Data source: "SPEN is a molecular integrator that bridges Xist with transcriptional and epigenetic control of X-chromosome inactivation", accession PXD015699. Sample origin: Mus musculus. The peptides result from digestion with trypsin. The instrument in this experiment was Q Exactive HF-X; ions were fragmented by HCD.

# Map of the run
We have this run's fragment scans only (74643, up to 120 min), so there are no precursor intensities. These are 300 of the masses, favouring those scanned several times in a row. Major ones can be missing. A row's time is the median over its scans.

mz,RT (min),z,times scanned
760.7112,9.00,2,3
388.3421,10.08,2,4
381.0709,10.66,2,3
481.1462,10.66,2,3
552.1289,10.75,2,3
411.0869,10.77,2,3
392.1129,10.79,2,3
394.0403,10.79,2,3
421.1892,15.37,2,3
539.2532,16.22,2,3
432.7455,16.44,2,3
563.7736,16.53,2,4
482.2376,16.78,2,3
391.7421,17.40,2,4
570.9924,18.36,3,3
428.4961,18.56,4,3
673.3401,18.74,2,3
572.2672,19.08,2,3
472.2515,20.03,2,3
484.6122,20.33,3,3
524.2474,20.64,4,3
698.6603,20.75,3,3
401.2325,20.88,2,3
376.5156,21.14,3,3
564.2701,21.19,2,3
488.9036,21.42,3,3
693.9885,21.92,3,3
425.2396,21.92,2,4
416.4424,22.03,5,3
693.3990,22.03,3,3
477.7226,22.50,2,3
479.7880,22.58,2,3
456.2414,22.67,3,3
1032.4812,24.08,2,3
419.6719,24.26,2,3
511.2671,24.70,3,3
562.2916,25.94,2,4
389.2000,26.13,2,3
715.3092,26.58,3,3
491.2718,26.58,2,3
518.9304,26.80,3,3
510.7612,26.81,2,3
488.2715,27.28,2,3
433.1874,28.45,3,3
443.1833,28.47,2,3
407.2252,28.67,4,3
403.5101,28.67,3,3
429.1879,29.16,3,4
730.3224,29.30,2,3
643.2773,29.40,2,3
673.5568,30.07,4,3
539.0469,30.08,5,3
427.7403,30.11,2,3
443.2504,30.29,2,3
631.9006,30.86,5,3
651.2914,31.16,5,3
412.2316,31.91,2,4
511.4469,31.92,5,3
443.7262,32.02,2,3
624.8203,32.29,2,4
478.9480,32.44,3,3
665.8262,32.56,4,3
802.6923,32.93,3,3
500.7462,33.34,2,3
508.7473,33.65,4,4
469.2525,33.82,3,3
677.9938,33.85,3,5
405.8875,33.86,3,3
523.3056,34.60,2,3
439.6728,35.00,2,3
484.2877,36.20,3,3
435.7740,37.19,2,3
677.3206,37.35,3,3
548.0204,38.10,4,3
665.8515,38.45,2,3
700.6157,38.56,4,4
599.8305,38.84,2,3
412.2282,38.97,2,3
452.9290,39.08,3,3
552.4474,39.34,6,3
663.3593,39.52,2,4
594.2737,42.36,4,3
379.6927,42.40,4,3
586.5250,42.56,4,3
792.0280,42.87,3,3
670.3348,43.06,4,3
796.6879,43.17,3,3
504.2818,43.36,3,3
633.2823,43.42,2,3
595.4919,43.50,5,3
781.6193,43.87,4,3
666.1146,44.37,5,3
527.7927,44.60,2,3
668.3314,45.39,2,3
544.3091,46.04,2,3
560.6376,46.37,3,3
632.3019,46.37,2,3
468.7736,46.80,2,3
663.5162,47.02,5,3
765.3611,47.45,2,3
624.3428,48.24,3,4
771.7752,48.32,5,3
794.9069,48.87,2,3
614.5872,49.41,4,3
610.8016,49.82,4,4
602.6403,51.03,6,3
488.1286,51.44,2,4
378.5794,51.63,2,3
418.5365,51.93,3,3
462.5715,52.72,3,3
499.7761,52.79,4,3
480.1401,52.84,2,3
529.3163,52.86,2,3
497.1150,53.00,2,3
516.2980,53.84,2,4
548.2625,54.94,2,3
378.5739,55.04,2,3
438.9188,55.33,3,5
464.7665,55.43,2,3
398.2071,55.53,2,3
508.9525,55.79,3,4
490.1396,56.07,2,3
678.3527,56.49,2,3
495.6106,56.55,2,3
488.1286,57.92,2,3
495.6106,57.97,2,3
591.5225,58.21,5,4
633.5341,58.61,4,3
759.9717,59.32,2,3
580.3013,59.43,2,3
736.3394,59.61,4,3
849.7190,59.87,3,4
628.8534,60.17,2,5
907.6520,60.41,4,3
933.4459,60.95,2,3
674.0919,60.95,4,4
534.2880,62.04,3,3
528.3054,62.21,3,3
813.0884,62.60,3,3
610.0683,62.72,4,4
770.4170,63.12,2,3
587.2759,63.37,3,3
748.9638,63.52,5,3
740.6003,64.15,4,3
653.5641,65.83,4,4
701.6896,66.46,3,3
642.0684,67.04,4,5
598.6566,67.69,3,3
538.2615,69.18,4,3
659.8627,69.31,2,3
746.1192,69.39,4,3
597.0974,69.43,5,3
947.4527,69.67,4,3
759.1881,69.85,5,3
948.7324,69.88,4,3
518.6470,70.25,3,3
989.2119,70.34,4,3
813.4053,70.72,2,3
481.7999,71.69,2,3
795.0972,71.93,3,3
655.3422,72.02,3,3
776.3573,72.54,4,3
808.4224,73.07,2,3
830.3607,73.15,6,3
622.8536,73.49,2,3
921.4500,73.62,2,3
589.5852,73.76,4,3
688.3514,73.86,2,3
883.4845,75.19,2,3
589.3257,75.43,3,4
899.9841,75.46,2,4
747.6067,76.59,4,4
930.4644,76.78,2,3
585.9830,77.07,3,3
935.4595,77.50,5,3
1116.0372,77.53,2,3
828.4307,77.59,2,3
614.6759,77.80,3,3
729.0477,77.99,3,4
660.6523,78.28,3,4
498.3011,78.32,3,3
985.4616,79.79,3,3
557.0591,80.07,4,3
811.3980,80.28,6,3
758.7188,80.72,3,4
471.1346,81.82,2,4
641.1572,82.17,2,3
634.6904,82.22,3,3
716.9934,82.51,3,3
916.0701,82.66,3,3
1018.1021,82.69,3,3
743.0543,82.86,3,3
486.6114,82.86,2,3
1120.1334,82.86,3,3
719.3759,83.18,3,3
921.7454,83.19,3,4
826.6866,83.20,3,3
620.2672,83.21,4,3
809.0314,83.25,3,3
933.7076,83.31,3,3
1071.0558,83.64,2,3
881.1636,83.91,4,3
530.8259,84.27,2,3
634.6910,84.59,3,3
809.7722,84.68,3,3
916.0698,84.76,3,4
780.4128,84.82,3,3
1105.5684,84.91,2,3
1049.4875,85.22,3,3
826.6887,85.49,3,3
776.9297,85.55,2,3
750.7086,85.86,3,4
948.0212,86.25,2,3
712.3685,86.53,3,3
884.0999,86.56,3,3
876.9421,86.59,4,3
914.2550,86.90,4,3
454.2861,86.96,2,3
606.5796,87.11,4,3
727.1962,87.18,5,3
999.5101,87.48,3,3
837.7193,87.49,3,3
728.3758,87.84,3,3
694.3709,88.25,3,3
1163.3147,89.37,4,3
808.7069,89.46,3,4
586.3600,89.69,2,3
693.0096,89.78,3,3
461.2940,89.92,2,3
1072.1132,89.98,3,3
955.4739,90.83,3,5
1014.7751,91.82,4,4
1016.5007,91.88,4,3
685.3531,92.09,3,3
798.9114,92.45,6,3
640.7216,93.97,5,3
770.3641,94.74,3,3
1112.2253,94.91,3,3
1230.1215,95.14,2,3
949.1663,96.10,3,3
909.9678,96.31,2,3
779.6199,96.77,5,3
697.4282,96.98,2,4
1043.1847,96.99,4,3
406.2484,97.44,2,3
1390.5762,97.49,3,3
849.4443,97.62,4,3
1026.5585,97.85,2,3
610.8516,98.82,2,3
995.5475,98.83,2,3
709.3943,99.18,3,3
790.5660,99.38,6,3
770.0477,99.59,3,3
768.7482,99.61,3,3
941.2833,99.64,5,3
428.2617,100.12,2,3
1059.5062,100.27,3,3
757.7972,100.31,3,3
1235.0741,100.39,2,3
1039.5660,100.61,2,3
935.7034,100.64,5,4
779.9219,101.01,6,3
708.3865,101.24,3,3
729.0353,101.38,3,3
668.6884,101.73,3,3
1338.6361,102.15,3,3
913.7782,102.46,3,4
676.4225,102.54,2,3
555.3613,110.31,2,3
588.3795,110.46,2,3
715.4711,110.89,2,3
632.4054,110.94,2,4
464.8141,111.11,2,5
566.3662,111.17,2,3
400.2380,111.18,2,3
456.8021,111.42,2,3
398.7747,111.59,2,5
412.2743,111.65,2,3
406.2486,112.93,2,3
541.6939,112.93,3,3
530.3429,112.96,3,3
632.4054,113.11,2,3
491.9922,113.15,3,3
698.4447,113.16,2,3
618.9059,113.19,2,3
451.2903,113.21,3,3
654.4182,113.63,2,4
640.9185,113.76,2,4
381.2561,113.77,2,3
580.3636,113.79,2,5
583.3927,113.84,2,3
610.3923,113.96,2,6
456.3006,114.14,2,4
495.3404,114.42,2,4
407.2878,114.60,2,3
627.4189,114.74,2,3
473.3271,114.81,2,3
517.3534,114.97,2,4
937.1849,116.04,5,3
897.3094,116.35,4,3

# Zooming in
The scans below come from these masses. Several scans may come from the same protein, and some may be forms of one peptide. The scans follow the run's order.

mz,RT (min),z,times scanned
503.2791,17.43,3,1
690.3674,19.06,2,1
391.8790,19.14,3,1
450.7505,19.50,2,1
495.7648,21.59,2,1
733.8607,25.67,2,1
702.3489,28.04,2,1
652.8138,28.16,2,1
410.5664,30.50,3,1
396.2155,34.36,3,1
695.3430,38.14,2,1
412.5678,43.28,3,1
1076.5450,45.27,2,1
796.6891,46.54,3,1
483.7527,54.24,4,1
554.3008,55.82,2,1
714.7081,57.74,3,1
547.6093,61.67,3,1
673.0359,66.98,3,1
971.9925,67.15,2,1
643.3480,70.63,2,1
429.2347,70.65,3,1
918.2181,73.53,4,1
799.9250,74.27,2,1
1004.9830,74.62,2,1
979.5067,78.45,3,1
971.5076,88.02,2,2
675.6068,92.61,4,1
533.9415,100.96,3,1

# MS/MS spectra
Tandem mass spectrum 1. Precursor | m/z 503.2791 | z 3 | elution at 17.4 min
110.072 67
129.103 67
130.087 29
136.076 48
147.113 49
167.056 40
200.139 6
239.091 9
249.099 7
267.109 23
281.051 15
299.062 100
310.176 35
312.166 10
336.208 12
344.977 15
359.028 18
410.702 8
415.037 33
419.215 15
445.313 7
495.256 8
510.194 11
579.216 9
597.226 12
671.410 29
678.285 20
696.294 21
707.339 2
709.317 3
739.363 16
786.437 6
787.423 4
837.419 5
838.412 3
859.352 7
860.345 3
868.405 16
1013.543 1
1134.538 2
Peak annotations: 147.113 -> y_1 +K, 445.313 -> y_4 +AKV, 671.410 -> y_6 +PE, 336.208 -> y_6++, 786.437 -> y_7 +D, 312.166 -> b_5++, 837.419 -> b_7 +VD, 419.215 -> b_7++, 129.103 -> y_1-H2O, 130.087 -> y_1-NH3, 410.702 -> b_7-NH3++, 110.072 -> imm H
Best candidate: KTQHQVDPEAKVK, very strong
Protein: RING-type E3 ubiquitin-protein ligase PPIL2 (Ppil2, Q9D787)
Probable second peptide in the scan: HENESVYK, charge 2, m/z 503.24; its peaks: 267.109 -> b_2, 310.176 -> y_2, 510.194 -> b_4, 597.226 -> b_5, 696.294 -> b_6, 739.363 -> y_6, 859.352 -> b_7, 868.405 -> y_7

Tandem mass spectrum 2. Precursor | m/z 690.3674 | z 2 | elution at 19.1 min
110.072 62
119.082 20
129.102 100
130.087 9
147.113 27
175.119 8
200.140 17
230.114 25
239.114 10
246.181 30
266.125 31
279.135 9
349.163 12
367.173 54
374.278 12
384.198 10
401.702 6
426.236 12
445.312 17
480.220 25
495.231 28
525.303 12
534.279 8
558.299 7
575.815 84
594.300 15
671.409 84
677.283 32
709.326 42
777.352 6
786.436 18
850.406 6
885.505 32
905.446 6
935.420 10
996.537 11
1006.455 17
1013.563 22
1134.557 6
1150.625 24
Against scan 1, the neutral mass is about 128.10 Da lighter. The peaks in common include that scan's y_1, y_4, y_6 and y_7. Shifted by that mass: scan 1's b_7 to 709.326 (b_6 here).
Peak annotations: 147.113 -> y_1 +K, 246.181 -> y_2 +V, 374.278 -> y_3 +K, 445.312 -> y_4 +A, 671.409 -> y_6 +PE, 786.436 -> y_7 +D, 885.505 -> y_8 +V, 1013.563 -> y_9 +Q, 1150.625 -> y_10 +H, 575.815 -> y_10++, 230.114 -> b_2 +TQ, 367.173 -> b_3 +H, 495.231 -> b_4 +Q, 594.300 -> b_5 +V, 709.326 -> b_6 +D, 935.420 -> b_8 +PE, 1006.455 -> b_9 +A, 1134.557 -> b_10 +K, 129.102 -> y_1-H2O, 130.087 -> y_1-NH3, 996.537 -> y_9-NH3, 349.163 -> b_3-H2O, 200.140 -> int. AK, 266.125 -> int. QH, 426.236 -> int. PEAK, 480.220 -> int. HQVD, 525.303 -> int. PEAKV, 110.072 -> imm H
Best candidate: TQHQVDPEAKVK, very strong
Protein: RING-type E3 ubiquitin-protein ligase PPIL2 (Ppil2, Q9D787)

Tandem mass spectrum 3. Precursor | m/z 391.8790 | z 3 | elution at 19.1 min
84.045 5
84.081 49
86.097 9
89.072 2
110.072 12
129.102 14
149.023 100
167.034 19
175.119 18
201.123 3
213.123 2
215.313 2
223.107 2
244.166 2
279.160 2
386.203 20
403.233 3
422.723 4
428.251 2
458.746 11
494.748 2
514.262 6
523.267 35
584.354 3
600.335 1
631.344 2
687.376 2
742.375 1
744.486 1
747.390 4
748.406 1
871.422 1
Peak annotations: 175.119 -> y_1 +R, 403.233 -> y_3 +VE, 631.344 -> y_5 +DL, 458.746 -> y_7++ +ER, 523.267 -> y_8++ +E, 386.203 -> b_6++, 514.262 -> y_8-H2O++, 84.045 -> imm E-H2O, 84.081 -> imm K-NH3, 86.097 -> imm L/I
Best candidate: KEERDLVER, very strong
Protein: ATP-dependent DNA helicase DDX11 (Ddx11, Q6AXC6)

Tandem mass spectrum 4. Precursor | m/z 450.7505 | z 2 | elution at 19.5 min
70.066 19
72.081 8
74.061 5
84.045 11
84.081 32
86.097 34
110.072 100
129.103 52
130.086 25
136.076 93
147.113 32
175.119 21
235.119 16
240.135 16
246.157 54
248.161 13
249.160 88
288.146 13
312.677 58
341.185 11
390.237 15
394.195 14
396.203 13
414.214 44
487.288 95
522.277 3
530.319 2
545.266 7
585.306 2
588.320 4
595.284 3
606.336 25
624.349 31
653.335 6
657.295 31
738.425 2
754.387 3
Peak annotations: 147.113 -> y_1 +K, 248.161 -> y_2 +T, 390.237 -> y_4 +AA, 487.288 -> y_5 +P, 624.349 -> y_6 +H, 312.677 -> y_6++, 414.214 -> b_3 +YIH, 653.335 -> b_6 +PAA, 754.387 -> b_7 +T, 129.103 -> y_1-H2O, 130.086 -> y_1-NH3, 606.336 -> y_6-H2O, 396.203 -> b_3-H2O, 249.160 -> a_2, 235.119 -> int. HP, 240.135 -> int. PAA, 341.185 -> int. PAAT, 70.066 -> imm P, 74.061 -> imm T, 84.081 -> imm K-NH3, 86.097 -> imm L/I, 110.072 -> imm H, 136.076 -> imm Y
Best candidate: YIHPAATK, very strong
Protein: RING-type E3 ubiquitin-protein ligase PPIL2 (Ppil2, Q9D787)

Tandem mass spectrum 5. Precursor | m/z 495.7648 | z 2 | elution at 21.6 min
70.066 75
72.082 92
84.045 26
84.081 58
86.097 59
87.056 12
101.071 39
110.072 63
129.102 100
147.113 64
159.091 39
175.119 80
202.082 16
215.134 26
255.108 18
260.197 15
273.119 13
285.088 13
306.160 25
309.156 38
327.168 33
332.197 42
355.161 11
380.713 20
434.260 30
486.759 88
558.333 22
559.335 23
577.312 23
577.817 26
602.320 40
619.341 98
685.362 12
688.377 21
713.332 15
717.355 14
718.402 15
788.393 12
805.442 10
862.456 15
Peak annotations: 147.113 -> y_1 +K, 260.197 -> y_2 +L, 434.260 -> y_4 +SS, 619.341 -> y_6 +GQ, 718.402 -> y_7 +V, 805.442 -> y_8 +S, 862.456 -> y_9 +G, 273.119 -> b_3 +QGS, 129.102 -> y_1-H2O, 602.320 -> y_6-NH3, 255.108 -> b_3-H2O, 355.161 -> b_4-NH3, 101.071 -> a_1, 486.759 -> precursor-H2O++, 72.082 -> imm V, 84.045 -> imm Q-NH3, 84.081 -> imm K-NH3, 86.097 -> imm L/I
Best candidate: QGSVGQSSLK, very strong
Protein: ATP-dependent DNA helicase DDX11 (Ddx11, Q6AXC6)

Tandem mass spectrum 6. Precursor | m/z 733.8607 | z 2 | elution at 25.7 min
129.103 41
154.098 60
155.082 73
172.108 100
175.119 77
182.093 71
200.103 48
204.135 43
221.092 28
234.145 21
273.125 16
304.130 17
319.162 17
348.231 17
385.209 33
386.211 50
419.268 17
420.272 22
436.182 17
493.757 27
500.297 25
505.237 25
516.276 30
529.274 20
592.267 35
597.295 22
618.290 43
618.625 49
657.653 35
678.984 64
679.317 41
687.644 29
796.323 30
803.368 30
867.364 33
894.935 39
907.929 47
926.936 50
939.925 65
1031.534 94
Peak annotations: 204.135 -> y_2 +GK, 319.162 -> y_3 +D, 1031.534 -> y_10, 516.276 -> y_10++, 221.092 -> b_2 +YG, 436.182 -> b_4 +TN, 129.103 -> y_1-H2O, 304.130 -> b_3-H2O
Best candidate: YGTNPSTGEKLDGK, strong
Protein: RING-type E3 ubiquitin-protein ligase PPIL2 (Ppil2, Q9D787)

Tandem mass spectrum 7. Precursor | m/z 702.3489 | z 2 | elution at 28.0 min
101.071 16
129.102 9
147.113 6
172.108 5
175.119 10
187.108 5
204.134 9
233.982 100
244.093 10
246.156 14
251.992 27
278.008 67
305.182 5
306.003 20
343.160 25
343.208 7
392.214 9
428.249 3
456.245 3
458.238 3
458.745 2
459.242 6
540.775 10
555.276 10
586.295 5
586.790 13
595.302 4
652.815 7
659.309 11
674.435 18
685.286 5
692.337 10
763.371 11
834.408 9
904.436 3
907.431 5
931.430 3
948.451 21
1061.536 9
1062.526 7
Peak annotations: 147.113 -> y_1 +K, 204.134 -> y_2 +G, 305.182 -> y_3 +T, 392.214 -> y_4 +S, 555.276 -> y_5 +Y, 692.337 -> y_6 +H, 763.371 -> y_7 +A, 834.408 -> y_8 +A, 948.451 -> y_9 +N, 1061.536 -> y_10 +L, 595.302 -> y_11++ +Q, 652.815 -> y_12++ +D, 343.160 -> b_3 +VDQ, 456.245 -> b_4 +L, 129.102 -> y_1-H2O, 931.430 -> y_9-NH3, 586.295 -> y_11-H2O++, 586.790 -> y_11-NH3++, 187.108 -> a_2, 428.249 -> a_4, 101.071 -> imm Q
Best candidate: VDQLNAAHYSTGK, very strong
Protein: RING-type E3 ubiquitin-protein ligase PPIL2 (Ppil2, Q9D787)

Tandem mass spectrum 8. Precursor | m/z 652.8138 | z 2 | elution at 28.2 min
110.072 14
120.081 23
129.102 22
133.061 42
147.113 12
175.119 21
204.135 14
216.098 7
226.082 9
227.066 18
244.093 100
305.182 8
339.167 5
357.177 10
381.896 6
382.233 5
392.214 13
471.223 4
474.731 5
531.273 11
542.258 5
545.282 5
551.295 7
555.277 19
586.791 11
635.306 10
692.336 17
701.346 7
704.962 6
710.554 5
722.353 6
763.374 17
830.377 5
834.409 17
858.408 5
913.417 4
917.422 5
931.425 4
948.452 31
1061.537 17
Relative to scan 7, the neutral mass is about 99.07 Da lighter. The peaks in common include that scan's y_3, y_4, y_5, y_6, y_7, y_8, y_9 and y_10. Shifted by that mass: scan 7's b_3 to 244.093 (b_2 here), b_4 to 357.177 (b_3 here).
Peak annotations: 147.113 -> y_1 +K, 204.135 -> y_2 +G, 305.182 -> y_3 +T, 392.214 -> y_4 +S, 555.277 -> y_5 +Y, 692.336 -> y_6 +H, 763.374 -> y_7 +A, 834.409 -> y_8 +A, 948.452 -> y_9 +N, 474.731 -> y_9++, 1061.537 -> y_10 +L, 531.273 -> y_10++, 244.093 -> b_2 +DQ, 357.177 -> b_3 +L, 471.223 -> b_4 +N, 542.258 -> b_5 +A, 913.417 -> b_8 +AHY, 129.102 -> y_1-H2O, 931.425 -> y_9-NH3, 586.791 -> y_11-NH3++, 226.082 -> b_2-H2O, 227.066 -> b_2-NH3, 339.167 -> b_3-H2O, 216.098 -> a_2, 110.072 -> imm H
Best candidate: DQLNAAHYSTGK, very strong
Protein: RING-type E3 ubiquitin-protein ligase PPIL2 (Ppil2, Q9D787)

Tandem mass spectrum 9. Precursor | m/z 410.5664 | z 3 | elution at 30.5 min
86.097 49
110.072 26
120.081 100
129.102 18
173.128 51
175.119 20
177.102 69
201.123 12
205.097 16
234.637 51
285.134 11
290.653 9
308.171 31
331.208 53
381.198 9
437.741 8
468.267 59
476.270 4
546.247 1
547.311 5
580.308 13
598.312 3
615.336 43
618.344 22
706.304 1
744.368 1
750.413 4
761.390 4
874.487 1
Peak annotations: none
Best candidate: no peptide assigned

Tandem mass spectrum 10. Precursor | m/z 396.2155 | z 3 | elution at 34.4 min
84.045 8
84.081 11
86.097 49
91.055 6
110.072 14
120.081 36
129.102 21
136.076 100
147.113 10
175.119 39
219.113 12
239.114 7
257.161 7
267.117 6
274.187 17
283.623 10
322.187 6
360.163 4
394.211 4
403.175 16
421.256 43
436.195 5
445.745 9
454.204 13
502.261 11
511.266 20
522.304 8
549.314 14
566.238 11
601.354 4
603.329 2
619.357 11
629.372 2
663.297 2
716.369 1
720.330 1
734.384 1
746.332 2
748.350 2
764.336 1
Peak annotations: 175.119 -> y_1 +R, 274.187 -> y_2 +V, 421.256 -> y_3 +F, 549.314 -> y_4 +Q, 239.114 -> b_2 +TH, 454.204 -> b_4 +SQ, 257.161 -> y_2-NH3, 603.329 -> y_5-NH3, 436.195 -> b_4-H2O, 84.045 -> imm Q-NH3, 86.097 -> imm L/I, 110.072 -> imm H, 120.081 -> imm F
Best candidate: THSQLAQFVR, very strong
Protein: ATP-dependent DNA helicase DDX11 (Ddx11, Q6AXC6)
Probable second peptide in the scan: YMRDPTFVR, charge 3, m/z 395.53; its peaks: 522.304 -> y_4, 566.238 -> b_4, 619.357 -> y_5, 734.384 -> y_6, 764.336 -> b_6

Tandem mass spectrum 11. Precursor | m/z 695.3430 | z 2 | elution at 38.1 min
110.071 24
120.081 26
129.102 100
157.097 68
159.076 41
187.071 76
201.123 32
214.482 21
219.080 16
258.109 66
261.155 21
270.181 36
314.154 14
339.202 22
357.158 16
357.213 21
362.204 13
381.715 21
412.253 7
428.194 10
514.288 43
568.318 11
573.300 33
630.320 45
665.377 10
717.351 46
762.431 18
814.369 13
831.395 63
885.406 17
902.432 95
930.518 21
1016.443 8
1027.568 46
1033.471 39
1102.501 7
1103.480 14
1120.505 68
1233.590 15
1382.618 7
Peak annotations: 261.155 -> y_2 +NK, 362.204 -> y_3 +T, 573.300 -> y_5 +PN, 630.320 -> y_6 +G, 717.351 -> y_7 +S, 831.395 -> y_8 +N, 902.432 -> y_9 +A, 1033.471 -> y_10 +M, 1120.505 -> y_11 +S, 1233.590 -> y_12 +L, 157.097 -> b_2 +GV, 270.181 -> b_3 +L, 357.213 -> b_4 +S, 814.369 -> y_8-NH3, 885.406 -> y_9-NH3, 1016.443 -> y_10-NH3, 1102.501 -> y_11-H2O, 1103.480 -> y_11-NH3, 339.202 -> b_4-H2O, 129.102 -> a_2, 201.123 -> int. LS, 219.080 -> int. SM
Best candidate: GVLSMANSGPNTNK, very strong
Protein: RING-type E3 ubiquitin-protein ligase PPIL2 (Ppil2, Q9D787)
Probable second peptide in the scan: DAALFSGDDLKHAHHHPPAPPPAAGPR, charge 4, m/z 695.60; its peaks: 187.071 -> b_2, 258.109 -> b_3, 568.318 -> y_6, 665.377 -> y_7, 930.518 -> y_10, 1027.568 -> y_11

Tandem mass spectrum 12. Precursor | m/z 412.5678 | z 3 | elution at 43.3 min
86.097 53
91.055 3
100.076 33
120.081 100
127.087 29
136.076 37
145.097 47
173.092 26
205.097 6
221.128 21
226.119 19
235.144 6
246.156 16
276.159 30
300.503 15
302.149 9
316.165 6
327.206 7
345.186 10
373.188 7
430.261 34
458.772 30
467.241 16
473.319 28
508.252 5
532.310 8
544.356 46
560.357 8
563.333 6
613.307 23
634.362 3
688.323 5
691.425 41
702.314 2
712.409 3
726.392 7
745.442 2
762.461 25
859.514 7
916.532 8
Peak annotations: 473.319 -> y_4, 544.356 -> y_5 +A, 691.425 -> y_6 +F, 762.461 -> y_7 +A, 859.514 -> y_8 +P, 430.261 -> y_8++, 916.532 -> y_9 +G, 458.772 -> y_9++, 532.310 -> y_10++ +F, 173.092 -> b_2 +AT, 745.442 -> y_7-NH3, 302.149 -> b_3-H2O, 145.097 -> a_2, 205.097 -> int. FG, 226.119 -> int. GPA, 316.165 -> int. PAF, 373.188 -> int. FGPA, 120.081 -> imm F
Best candidate: ATFGPAFAAVRK, very strong
Protein: ATP-dependent DNA helicase DDX11 (Ddx11, Q6AXC6)

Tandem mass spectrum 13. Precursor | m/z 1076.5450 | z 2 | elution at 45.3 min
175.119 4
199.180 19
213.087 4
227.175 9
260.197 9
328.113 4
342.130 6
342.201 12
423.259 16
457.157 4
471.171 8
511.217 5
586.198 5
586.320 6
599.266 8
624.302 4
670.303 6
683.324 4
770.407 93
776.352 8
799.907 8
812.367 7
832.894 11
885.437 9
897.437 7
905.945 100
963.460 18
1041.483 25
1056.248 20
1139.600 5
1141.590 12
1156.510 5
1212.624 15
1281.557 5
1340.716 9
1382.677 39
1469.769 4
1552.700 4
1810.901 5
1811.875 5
Peak annotations: 260.197 -> y_2 +LK, 423.259 -> y_3 +Y, 586.320 -> y_4 +Y, 770.407 -> y_6 +PS, 885.437 -> y_7 +D, 1141.590 -> y_9 +KQ, 1212.624 -> y_10 +A, 1340.716 -> y_11 +K, 1469.769 -> y_12 +E, 799.907 -> y_13++ +E, 905.945 -> y_15++ +PD, 963.460 -> y_16++ +D, 227.175 -> b_2 +II, 342.201 -> b_3 +D, 683.324 -> b_6 +PDE, 812.367 -> b_7 +E, 1139.600 -> b_10 +KAK, 1382.677 -> b_12 +QD, 897.437 -> y_15-NH3++, 199.180 -> a_2, 213.087 -> int. DP, 328.113 -> int. DPD, 342.130 -> int. PDE, 457.157 -> int. DPDE, 471.171 -> int. PDEE, 511.217 -> int. PSYY, 599.266 -> int. PDEEK, 624.302 -> int. PSYYL, 670.303 -> int. PDEEKA
Best candidate: IIDPDEEKAKQDPSYYLK, very strong
Protein: RING-type E3 ubiquitin-protein ligase PPIL2 (Ppil2, Q9D787)

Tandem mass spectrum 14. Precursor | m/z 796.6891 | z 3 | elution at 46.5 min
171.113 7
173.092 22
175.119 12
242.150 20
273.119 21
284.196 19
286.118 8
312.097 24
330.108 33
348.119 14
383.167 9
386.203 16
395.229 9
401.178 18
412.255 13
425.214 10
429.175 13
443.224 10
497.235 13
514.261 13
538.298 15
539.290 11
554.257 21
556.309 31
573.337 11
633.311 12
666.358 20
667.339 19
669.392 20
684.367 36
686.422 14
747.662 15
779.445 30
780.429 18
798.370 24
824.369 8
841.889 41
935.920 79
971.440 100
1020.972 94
Peak annotations: none
Best candidate: no peptide assigned

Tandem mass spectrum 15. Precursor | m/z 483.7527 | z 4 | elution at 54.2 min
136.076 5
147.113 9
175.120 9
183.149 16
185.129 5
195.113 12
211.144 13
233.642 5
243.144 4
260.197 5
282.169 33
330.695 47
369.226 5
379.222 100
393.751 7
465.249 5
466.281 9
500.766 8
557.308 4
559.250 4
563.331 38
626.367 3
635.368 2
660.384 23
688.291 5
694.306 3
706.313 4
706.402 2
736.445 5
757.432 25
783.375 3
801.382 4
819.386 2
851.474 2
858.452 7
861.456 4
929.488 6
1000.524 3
Peak annotations: 147.113 -> y_1 +K, 626.367 -> y_5, 858.452 -> y_7 +TM, 929.488 -> y_8 +A, 465.249 -> y_8++, 1000.524 -> y_9 +A, 500.766 -> y_9++, 557.308 -> y_10++ +L, 819.386 -> b_7, 559.250 -> b_5-H2O, 688.291 -> b_6-H2O, 801.382 -> b_7-H2O
Best candidate: EFKGDEILAATMRPPEK, strong
Protein: RING-type E3 ubiquitin-protein ligase PPIL2 (Ppil2, Q9D787)

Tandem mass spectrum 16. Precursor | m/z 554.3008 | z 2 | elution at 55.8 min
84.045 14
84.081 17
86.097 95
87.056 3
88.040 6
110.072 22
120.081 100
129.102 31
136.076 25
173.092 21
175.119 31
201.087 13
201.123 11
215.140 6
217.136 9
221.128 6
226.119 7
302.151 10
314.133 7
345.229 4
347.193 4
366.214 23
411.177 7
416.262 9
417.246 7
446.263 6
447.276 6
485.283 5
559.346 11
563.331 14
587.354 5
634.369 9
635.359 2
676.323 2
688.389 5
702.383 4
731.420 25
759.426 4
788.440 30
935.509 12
Relative to scan 12, this peptide measures about 128.09 Da lighter. The peaks in common include that scan's b_2. Shifted by that mass, divided by the ion's charge: scan 12's y_5 to 416.262 (y_4 here), y_6 to 563.331 (y_5 here), y_7 to 634.369 (y_6 here), y_8 to 731.420 (y_7 here), y_8++ to 366.214 (y_7++ here).
Peak annotations: 175.119 -> y_1 +R, 416.262 -> y_4 +AAV, 563.331 -> y_5 +F, 634.369 -> y_6 +A, 731.420 -> y_7 +P, 366.214 -> y_7++, 788.440 -> y_8 +G, 935.509 -> y_9 +F, 173.092 -> b_2 +AT, 302.151 -> b_3-H2O, 226.119 -> int. GPA, 120.081 -> imm F
Best candidate: ATFGPAFAAVR, very strong
Protein: ATP-dependent DNA helicase DDX11 (Ddx11, Q6AXC6)

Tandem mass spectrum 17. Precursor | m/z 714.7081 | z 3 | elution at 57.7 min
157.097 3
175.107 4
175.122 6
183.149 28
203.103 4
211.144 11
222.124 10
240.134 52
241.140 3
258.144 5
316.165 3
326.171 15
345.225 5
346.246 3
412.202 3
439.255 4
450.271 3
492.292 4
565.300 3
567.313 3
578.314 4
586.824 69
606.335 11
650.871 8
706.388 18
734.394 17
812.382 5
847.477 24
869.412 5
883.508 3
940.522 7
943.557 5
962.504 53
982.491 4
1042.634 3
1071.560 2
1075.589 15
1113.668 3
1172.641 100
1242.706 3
Peak annotations: 346.246 -> y_3 +KAK, 943.557 -> y_8, 1042.634 -> y_9 +V, 1113.668 -> y_10 +A, 1242.706 -> y_11 +E, 203.103 -> b_2 +TT, 175.107 -> a_2, 1071.560 -> precursor++
Best candidate: TTGNVYTYEAVEQLNIKAK, strong
Protein: RING-type E3 ubiquitin-protein ligase PPIL2 (Ppil2, Q9D787)
Probable second peptide in the scan: EKPIDLQNFGLR, charge 2, m/z 715.39; its peaks: 258.144 -> b_2, 345.225 -> y_3, 492.292 -> y_4, 606.335 -> y_5, 734.394 -> y_6, 847.477 -> y_7, 962.504 -> y_8, 1075.589 -> y_9, 1172.641 -> y_10

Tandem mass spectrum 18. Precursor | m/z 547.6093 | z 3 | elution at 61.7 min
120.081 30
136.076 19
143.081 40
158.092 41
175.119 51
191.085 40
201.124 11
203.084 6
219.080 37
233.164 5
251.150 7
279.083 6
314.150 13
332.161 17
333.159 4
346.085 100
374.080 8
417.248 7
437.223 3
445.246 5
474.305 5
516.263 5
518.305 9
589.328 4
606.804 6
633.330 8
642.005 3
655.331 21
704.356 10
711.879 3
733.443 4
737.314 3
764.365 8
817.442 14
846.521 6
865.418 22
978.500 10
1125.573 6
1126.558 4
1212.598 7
Peak annotations: 518.305 -> y_4, 633.330 -> y_5 +D, 764.365 -> y_6 +M, 865.418 -> y_7 +T, 978.500 -> y_8 +I, 1125.573 -> y_9 +F, 1212.598 -> y_10 +S, 606.804 -> y_10++, 655.331 -> y_11++ +P, 437.223 -> y_11+++, 711.879 -> y_12++ +I, 219.080 -> b_2 +SM, 332.161 -> b_3 +I, 314.150 -> b_3-H2O, 191.085 -> a_2, 445.246 -> int. IPSF, 120.081 -> imm F
Best candidate: SMIPSFITMDQSRK, very strong
Protein: Gamma-tubulin complex component 3 (Tubgcp3, P58854)
Probable second peptide in the scan: MM(+15.99)LDDIVSR, charge 2, m/z 548.26; its peaks: 175.119 -> y_1, 279.083 -> b_2, 474.305 -> y_4, 589.328 -> y_5, 704.356 -> y_6, 817.442 -> y_7

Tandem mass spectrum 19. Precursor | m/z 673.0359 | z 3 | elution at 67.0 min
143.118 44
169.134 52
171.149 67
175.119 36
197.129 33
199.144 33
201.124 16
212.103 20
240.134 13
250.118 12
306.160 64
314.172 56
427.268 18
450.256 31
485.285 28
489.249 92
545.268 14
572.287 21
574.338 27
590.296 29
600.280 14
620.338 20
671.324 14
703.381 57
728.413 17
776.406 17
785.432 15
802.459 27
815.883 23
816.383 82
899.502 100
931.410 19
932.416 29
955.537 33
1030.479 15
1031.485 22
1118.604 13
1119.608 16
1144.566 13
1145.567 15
Peak annotations: 489.249 -> y_4, 590.296 -> y_5 +T, 703.381 -> y_6 +L, 802.459 -> y_7 +V, 899.502 -> y_8 +P, 450.256 -> y_8++, 427.268 -> b_4, 574.338 -> b_5 +F, 728.413 -> b_7 +PG, 955.537 -> b_9 +IN, 1118.604 -> b_10 +Y, 572.287 -> y_5-H2O, 785.432 -> y_7-NH3, 143.118 -> a_2, 169.134 -> int. PV-CO, 197.129 -> int. PV, 212.103 -> int. PN, 1119.608 -> b_10 13C
Best candidate: GIQKFPGINYPVLTPNMK, very strong
Protein: Hydroxymethylglutaryl-CoA lyase, mitochondrial (Hmgcl, P38060)

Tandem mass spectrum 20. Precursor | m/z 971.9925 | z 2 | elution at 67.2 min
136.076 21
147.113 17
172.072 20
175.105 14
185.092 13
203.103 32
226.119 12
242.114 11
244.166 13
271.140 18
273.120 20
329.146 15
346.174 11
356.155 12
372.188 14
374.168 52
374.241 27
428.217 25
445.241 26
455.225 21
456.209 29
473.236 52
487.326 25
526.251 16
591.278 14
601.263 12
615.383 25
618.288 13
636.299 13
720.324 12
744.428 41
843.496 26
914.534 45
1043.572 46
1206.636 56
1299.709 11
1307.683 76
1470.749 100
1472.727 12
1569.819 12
Against scan 17, the neutral mass is about 199.13 Da lighter. The peaks in common include that scan's b_2. Shifted by that mass: that scan's y_3 to 147.113 (y_1 here), y_8 to 744.428 (y_6 here), y_9 to 843.496 (y_7 here), y_10 to 914.534 (y_8 here), y_11 to 1043.572 (y_9 here).
Peak annotations: 147.113 -> y_1 +K, 374.241 -> y_3 +NI, 487.326 -> y_4 +L, 615.383 -> y_5 +Q, 744.428 -> y_6 +E, 843.496 -> y_7 +V, 914.534 -> y_8 +A, 1043.572 -> y_9 +E, 1206.636 -> y_10 +Y, 1307.683 -> y_11 +T, 1470.749 -> y_12 +Y, 1569.819 -> y_13 +V, 203.103 -> b_2 +TT, 374.168 -> b_4 +GN, 473.236 -> b_5 +V, 636.299 -> b_6 +Y, 185.092 -> b_2-H2O, 242.114 -> b_3-H2O, 356.155 -> b_4-H2O, 455.225 -> b_5-H2O, 456.209 -> b_5-NH3, 618.288 -> b_6-H2O, 720.324 -> b_7-NH3, 175.105 -> a_2, 346.174 -> a_4, 445.241 -> a_5, 172.072 -> int. GN, 271.140 -> int. GNV, 273.120 -> int. TGN, 372.188 -> int. TGNV, 428.217 -> int. AVEQ, 136.076 -> imm Y
Best candidate: TTGNVYTYEAVEQLNIK, very strong
Protein: RING-type E3 ubiquitin-protein ligase PPIL2 (Ppil2, Q9D787)

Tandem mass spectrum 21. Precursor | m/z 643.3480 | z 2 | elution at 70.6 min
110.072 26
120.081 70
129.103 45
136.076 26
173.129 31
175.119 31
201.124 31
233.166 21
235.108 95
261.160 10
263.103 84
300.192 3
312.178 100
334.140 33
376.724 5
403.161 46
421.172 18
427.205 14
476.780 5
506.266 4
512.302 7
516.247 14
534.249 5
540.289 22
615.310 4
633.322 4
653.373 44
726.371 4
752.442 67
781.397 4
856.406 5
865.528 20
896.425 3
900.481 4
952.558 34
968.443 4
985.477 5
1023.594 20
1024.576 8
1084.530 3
Peak annotations: 175.119 -> y_1 +R, 312.178 -> y_2 +H, 427.205 -> y_3 +D, 540.289 -> y_4 +L, 653.373 -> y_5 +L, 752.442 -> y_6 +V, 376.724 -> y_6++, 865.528 -> y_7 +I, 952.558 -> y_8 +S, 476.780 -> y_8++, 1023.594 -> y_9 +A, 512.302 -> y_9++, 263.103 -> b_2 +DF, 334.140 -> b_3 +A, 421.172 -> b_4 +S, 633.322 -> b_6 +IV, 403.161 -> b_4-H2O, 516.247 -> b_5-H2O, 615.310 -> b_6-H2O, 235.108 -> a_2, 173.129 -> int. SI-CO, 201.124 -> int. SI, 300.192 -> int. SIV, 110.072 -> imm H, 120.081 -> imm F
Best candidate: DFASIVLLDHR, very strong
Protein: ATP-dependent DNA helicase DDX11 (Ddx11, Q6AXC6)

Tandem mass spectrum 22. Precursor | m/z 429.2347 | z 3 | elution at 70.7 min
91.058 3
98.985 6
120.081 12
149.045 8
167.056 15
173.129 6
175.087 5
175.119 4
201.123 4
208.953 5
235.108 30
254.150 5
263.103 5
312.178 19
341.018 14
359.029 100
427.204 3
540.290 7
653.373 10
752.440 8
Same neutral mass as scan 21, in a different charge state and at about the same time. Shared peaks include that scan's b_2, y_1, y_2, y_3, y_4, y_5 and y_6.
Peak annotations: 175.119 -> y_1 +R, 312.178 -> y_2 +H, 427.204 -> y_3 +D, 540.290 -> y_4 +L, 653.373 -> y_5 +L, 752.440 -> y_6 +V, 263.103 -> b_2 +DF, 235.108 -> a_2, 120.081 -> imm F
Best candidate: DFASIVLLDHR, very strong
Protein: ATP-dependent DNA helicase DDX11 (Ddx11, Q6AXC6)

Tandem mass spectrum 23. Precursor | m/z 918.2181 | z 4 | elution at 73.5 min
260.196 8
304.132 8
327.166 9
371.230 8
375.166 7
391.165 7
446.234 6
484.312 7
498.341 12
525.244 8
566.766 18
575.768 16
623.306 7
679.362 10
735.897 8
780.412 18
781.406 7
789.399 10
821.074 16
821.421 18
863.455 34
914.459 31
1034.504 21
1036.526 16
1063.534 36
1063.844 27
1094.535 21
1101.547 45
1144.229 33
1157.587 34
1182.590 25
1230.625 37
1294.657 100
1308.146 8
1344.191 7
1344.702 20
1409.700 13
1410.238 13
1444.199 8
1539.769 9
Peak annotations: 1294.657 -> y_22++, 863.455 -> y_22+++, 1344.191 -> y_23++ +V, 1409.700 -> y_24++ +M, 327.166 -> b_4-H2O, 304.132 -> int. TAM, 391.165 -> int. STAM, 1344.702 -> y_23++ 13C
Best candidate: VSASFTSTAMVPETTHEAAVIDEDVLRYQFVKK, weak
Protein: RING-type E3 ubiquitin-protein ligase PPIL2 (Ppil2, Q9D787), if the peptide is right

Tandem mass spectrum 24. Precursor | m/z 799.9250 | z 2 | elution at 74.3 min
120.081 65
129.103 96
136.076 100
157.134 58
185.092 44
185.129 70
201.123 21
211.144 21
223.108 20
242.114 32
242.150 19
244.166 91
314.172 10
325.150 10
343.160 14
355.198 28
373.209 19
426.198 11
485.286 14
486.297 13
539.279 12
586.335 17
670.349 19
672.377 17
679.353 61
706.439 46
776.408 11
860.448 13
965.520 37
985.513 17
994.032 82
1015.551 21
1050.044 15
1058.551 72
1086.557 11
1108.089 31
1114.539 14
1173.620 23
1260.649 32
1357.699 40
Peak annotations: 244.166 -> y_2 +PK, 373.209 -> y_3 +E, 486.297 -> y_4 +L, 672.377 -> y_5 +W, 1015.551 -> y_8 +TIE, 1173.620 -> y_10 +GT, 1260.649 -> y_11 +S, 1357.699 -> y_12 +P, 679.353 -> y_12++, 242.150 -> b_3 +GAL, 129.103 -> y_1-H2O, 355.198 -> y_3-H2O, 670.349 -> y_12-H2O++, 242.114 -> int. PSG, 343.160 -> int. PSGT
Best candidate: GALPSGTTIEWLEPK, very strong
Protein: Oxysterol-binding protein-related protein 11 (Osbpl11, Q8CI95)

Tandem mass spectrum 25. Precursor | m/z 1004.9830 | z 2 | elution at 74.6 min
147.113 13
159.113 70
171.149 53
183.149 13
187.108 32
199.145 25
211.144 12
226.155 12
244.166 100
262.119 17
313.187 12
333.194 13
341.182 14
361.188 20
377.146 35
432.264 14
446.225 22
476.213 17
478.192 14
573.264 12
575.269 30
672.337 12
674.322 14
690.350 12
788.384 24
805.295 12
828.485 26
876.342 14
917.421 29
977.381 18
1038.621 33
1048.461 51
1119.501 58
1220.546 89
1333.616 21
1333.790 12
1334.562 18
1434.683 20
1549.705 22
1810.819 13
Peak annotations: 147.113 -> y_1 +K, 244.166 -> y_2 +P, 446.225 -> y_4 +SD, 575.269 -> y_5 +E, 788.384 -> y_7 +NV, 917.421 -> y_8 +E, 1048.461 -> y_9 +M, 1119.501 -> y_10 +A, 1220.546 -> y_11 +T, 1549.705 -> y_14 +DTL, 1810.819 -> y_17 +GGF, 199.145 -> b_2 +VV, 313.187 -> b_4 +GG, 1434.683 -> b_14, 226.155 -> y_2-H2O, 341.182 -> y_3-H2O, 171.149 -> a_2, 262.119 -> int. GGF, 361.188 -> int. VGGF, 377.146 -> int. GGFD
Best candidate: VVGGFDTLTAMENVESDPK, very strong
Protein: RING-type E3 ubiquitin-protein ligase PPIL2 (Ppil2, Q9D787)

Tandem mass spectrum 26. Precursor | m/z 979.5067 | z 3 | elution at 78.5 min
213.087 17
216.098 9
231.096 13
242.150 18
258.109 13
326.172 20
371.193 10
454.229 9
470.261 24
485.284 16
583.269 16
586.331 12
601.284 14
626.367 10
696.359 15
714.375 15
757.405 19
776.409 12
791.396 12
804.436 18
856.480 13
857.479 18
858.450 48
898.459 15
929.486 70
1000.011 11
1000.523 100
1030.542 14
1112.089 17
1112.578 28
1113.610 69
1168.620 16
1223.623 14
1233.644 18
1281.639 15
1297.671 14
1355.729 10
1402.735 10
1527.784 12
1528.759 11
Relative to scan 15, this peptide measures about 1004.52 Da heavier. Shared peaks include that scan's y_5, y_7, y_8 and y_9.
Peak annotations: 470.261 -> y_4, 626.367 -> y_5 +R, 757.405 -> y_6 +M, 858.450 -> y_7 +T, 929.486 -> y_8 +A, 1000.523 -> y_9 +A, 1113.610 -> y_10 +L, 1355.729 -> y_12 +EI, 1527.784 -> y_14 +GD, 1030.542 -> y_18++, 1112.089 -> y_19++ +Y, 1168.620 -> y_20++ +L, 231.096 -> b_2 +ET, 601.284 -> b_5 +LQE, 714.375 -> b_6 +L, 1281.639 -> b_10, 791.396 -> b_13++ +KGD, 213.087 -> b_2-H2O, 326.172 -> b_3-H2O, 454.229 -> b_4-H2O, 583.269 -> b_5-H2O, 696.359 -> b_6-H2O, 242.150 -> int. LQ, 258.109 -> int. QE, 371.193 -> int. LQE
Best candidate: ETLQELYKEFKGDEILAATMRPPEK, very strong
Protein: RING-type E3 ubiquitin-protein ligase PPIL2 (Ppil2, Q9D787)

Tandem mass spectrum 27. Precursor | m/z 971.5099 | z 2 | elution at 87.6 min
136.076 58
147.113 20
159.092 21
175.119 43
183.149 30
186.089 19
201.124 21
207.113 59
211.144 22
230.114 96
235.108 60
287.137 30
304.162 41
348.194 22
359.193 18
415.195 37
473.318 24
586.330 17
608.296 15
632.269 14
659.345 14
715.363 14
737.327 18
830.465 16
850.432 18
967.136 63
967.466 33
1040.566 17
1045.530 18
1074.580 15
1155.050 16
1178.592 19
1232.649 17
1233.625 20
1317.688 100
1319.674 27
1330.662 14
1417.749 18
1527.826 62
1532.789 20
Peak annotations: 147.113 -> y_1 +K, 608.296 -> y_5, 737.327 -> y_6 +E, 850.432 -> y_7 +I, 1317.688 -> y_12, 659.345 -> y_12++, 1527.826 -> y_14 +PL, 230.114 -> b_2 +TQ, 287.137 -> b_3 +G, 415.195 -> b_4 +Q, 1045.530 -> y_9-NH3, 1074.580 -> b_11-H2O
Best candidate: TQGQPLPGTVLIENLCMK, strong
Protein: ATP-dependent DNA helicase DDX11 (Ddx11, Q6AXC6)

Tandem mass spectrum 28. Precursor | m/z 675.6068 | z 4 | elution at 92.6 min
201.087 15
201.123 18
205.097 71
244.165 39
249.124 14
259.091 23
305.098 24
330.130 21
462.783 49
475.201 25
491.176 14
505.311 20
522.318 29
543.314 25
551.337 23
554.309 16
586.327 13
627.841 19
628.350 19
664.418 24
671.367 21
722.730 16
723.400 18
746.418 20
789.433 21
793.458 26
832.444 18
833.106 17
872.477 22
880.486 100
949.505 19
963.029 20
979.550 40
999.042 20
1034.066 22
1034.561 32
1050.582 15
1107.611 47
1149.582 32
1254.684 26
Peak annotations: 551.337 -> y_4, 664.418 -> y_5 +L, 793.458 -> y_6 +E, 880.486 -> y_7 +S, 979.550 -> y_8 +V, 1050.582 -> y_9 +A, 1107.611 -> y_10 +G, 554.309 -> y_10++, 1254.684 -> y_11 +F, 627.841 -> y_11++, 963.029 -> y_18++, 1034.066 -> y_20++ +AA, 722.730 -> y_21+++ +V, 746.418 -> y_22+++ +A, 789.433 -> y_23+++ +E, 832.444 -> y_24+++ +E, 205.097 -> b_2 +GF, 201.087 -> int. EA, 249.124 -> int. FT, 259.091 -> int. EE, 330.130 -> int. EEA, 1034.561 -> y_20++ 13C
Best candidate: GFEEAVAAGAKEVSVFGAVSELFTRK, very strong
Protein: Hydroxymethylglutaryl-CoA lyase, mitochondrial (Hmgcl, P38060)

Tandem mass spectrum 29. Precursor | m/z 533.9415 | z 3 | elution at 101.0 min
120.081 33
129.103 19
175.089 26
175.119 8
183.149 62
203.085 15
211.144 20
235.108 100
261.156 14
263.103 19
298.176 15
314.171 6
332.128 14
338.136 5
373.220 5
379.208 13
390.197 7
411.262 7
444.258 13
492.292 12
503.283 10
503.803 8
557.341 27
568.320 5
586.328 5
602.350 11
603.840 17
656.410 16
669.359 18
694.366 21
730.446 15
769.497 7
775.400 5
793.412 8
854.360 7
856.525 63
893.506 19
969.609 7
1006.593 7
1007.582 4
Peak annotations: 261.156 -> y_3 +GGK, 390.197 -> y_4 +E, 503.283 -> y_5 +L, 602.350 -> y_6 +V, 730.446 -> y_7 +K, 893.506 -> y_8 +Y, 1006.593 -> y_9 +L, 503.803 -> y_9++, 568.320 -> y_10++ +E, 603.840 -> y_11++ +A, 669.359 -> y_12++ +M, 263.103 -> b_2 +DF, 129.103 -> y_1-H2O, 235.108 -> a_2, 175.089 -> int. MA-CO, 203.085 -> int. MA, 314.171 -> int. AEL, 332.128 -> int. MAE, 120.081 -> imm F
Best candidate: DFMAELYKVLEGGK, very strong
Protein: ATP-dependent DNA helicase DDX11 (Ddx11, Q6AXC6)

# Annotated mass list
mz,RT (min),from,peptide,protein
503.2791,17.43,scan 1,KTQHQVDPEAKVK,Ppil2
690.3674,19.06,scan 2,TQHQVDPEAKVK,Ppil2
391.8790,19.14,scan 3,KEERDLVER,Ddx11
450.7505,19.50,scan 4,YIHPAATK,Ppil2
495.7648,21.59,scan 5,QGSVGQSSLK,Ddx11
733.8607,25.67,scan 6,YGTNPSTGEKLDGK,Ppil2
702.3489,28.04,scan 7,VDQLNAAHYSTGK,Ppil2
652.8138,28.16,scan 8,DQLNAAHYSTGK,Ppil2
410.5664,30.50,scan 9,unassigned,-
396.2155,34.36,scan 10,THSQLAQFVR,Ddx11
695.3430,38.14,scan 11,GVLSMANSGPNTNK,Ppil2
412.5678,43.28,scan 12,ATFGPAFAAVRK,Ddx11
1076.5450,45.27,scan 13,IIDPDEEKAKQDPSYYLK,Ppil2
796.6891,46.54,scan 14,unassigned,-
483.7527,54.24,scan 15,EFKGDEILAATMRPPEK,Ppil2
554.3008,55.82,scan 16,ATFGPAFAAVR,Ddx11
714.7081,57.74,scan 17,TTGNVYTYEAVEQLNIKAK,Ppil2
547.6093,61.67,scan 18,SMIPSFITMDQSRK,Tubgcp3
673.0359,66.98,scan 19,GIQKFPGINYPVLTPNMK,Hmgcl
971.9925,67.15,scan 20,TTGNVYTYEAVEQLNIK,Ppil2
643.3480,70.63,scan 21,DFASIVLLDHR,Ddx11
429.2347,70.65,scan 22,DFASIVLLDHR,Ddx11
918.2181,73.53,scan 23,VSASFTSTAMVPETTHEAAVIDEDVLRYQFVKK (uncertain),"Ppil2, if the peptide is right"
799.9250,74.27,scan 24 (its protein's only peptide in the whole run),GALPSGTTIEWLEPK,Osbpl11 (rests on one peptide)
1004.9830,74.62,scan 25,VVGGFDTLTAMENVESDPK,Ppil2
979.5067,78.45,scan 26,ETLQELYKEFKGDEILAATMRPPEK,Ppil2
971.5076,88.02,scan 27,TQGQPLPGTVLIENLCMK,Ddx11
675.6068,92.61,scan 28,GFEEAVAAGAKEVSVFGAVSELFTRK,Hmgcl
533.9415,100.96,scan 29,DFMAELYKVLEGGK,Ddx11

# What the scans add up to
- Scans 1, 2, 4, 6, 7, 8, 11, 13, 15, 17, 20, 25 and 26: 13 peptides of RING-type E3 ubiquitin-protein ligase PPIL2 (Ppil2, Q9D787). These scans cover residues 73-86, 121-139, 181-198, 206-230, 233-245, 364-377, 400-418, 451-463 and 484-491 of its 521 residues. Scan 23 may belong here too.
- Scans 3, 5, 10, 12, 16, 21, 22, 27 and 29: 8 peptides of ATP-dependent DNA helicase DDX11 (Ddx11, Q6AXC6). These scans cover residues 25-38, 120-128, 233-242, 585-594, 820-837, 852-862 and 884-895 of its 906 residues.
- Scans 19 and 28: 2 peptides of Hydroxymethylglutaryl-CoA lyase, mitochondrial (Hmgcl, P38060). These scans cover residues 94-137 of its 325 residues.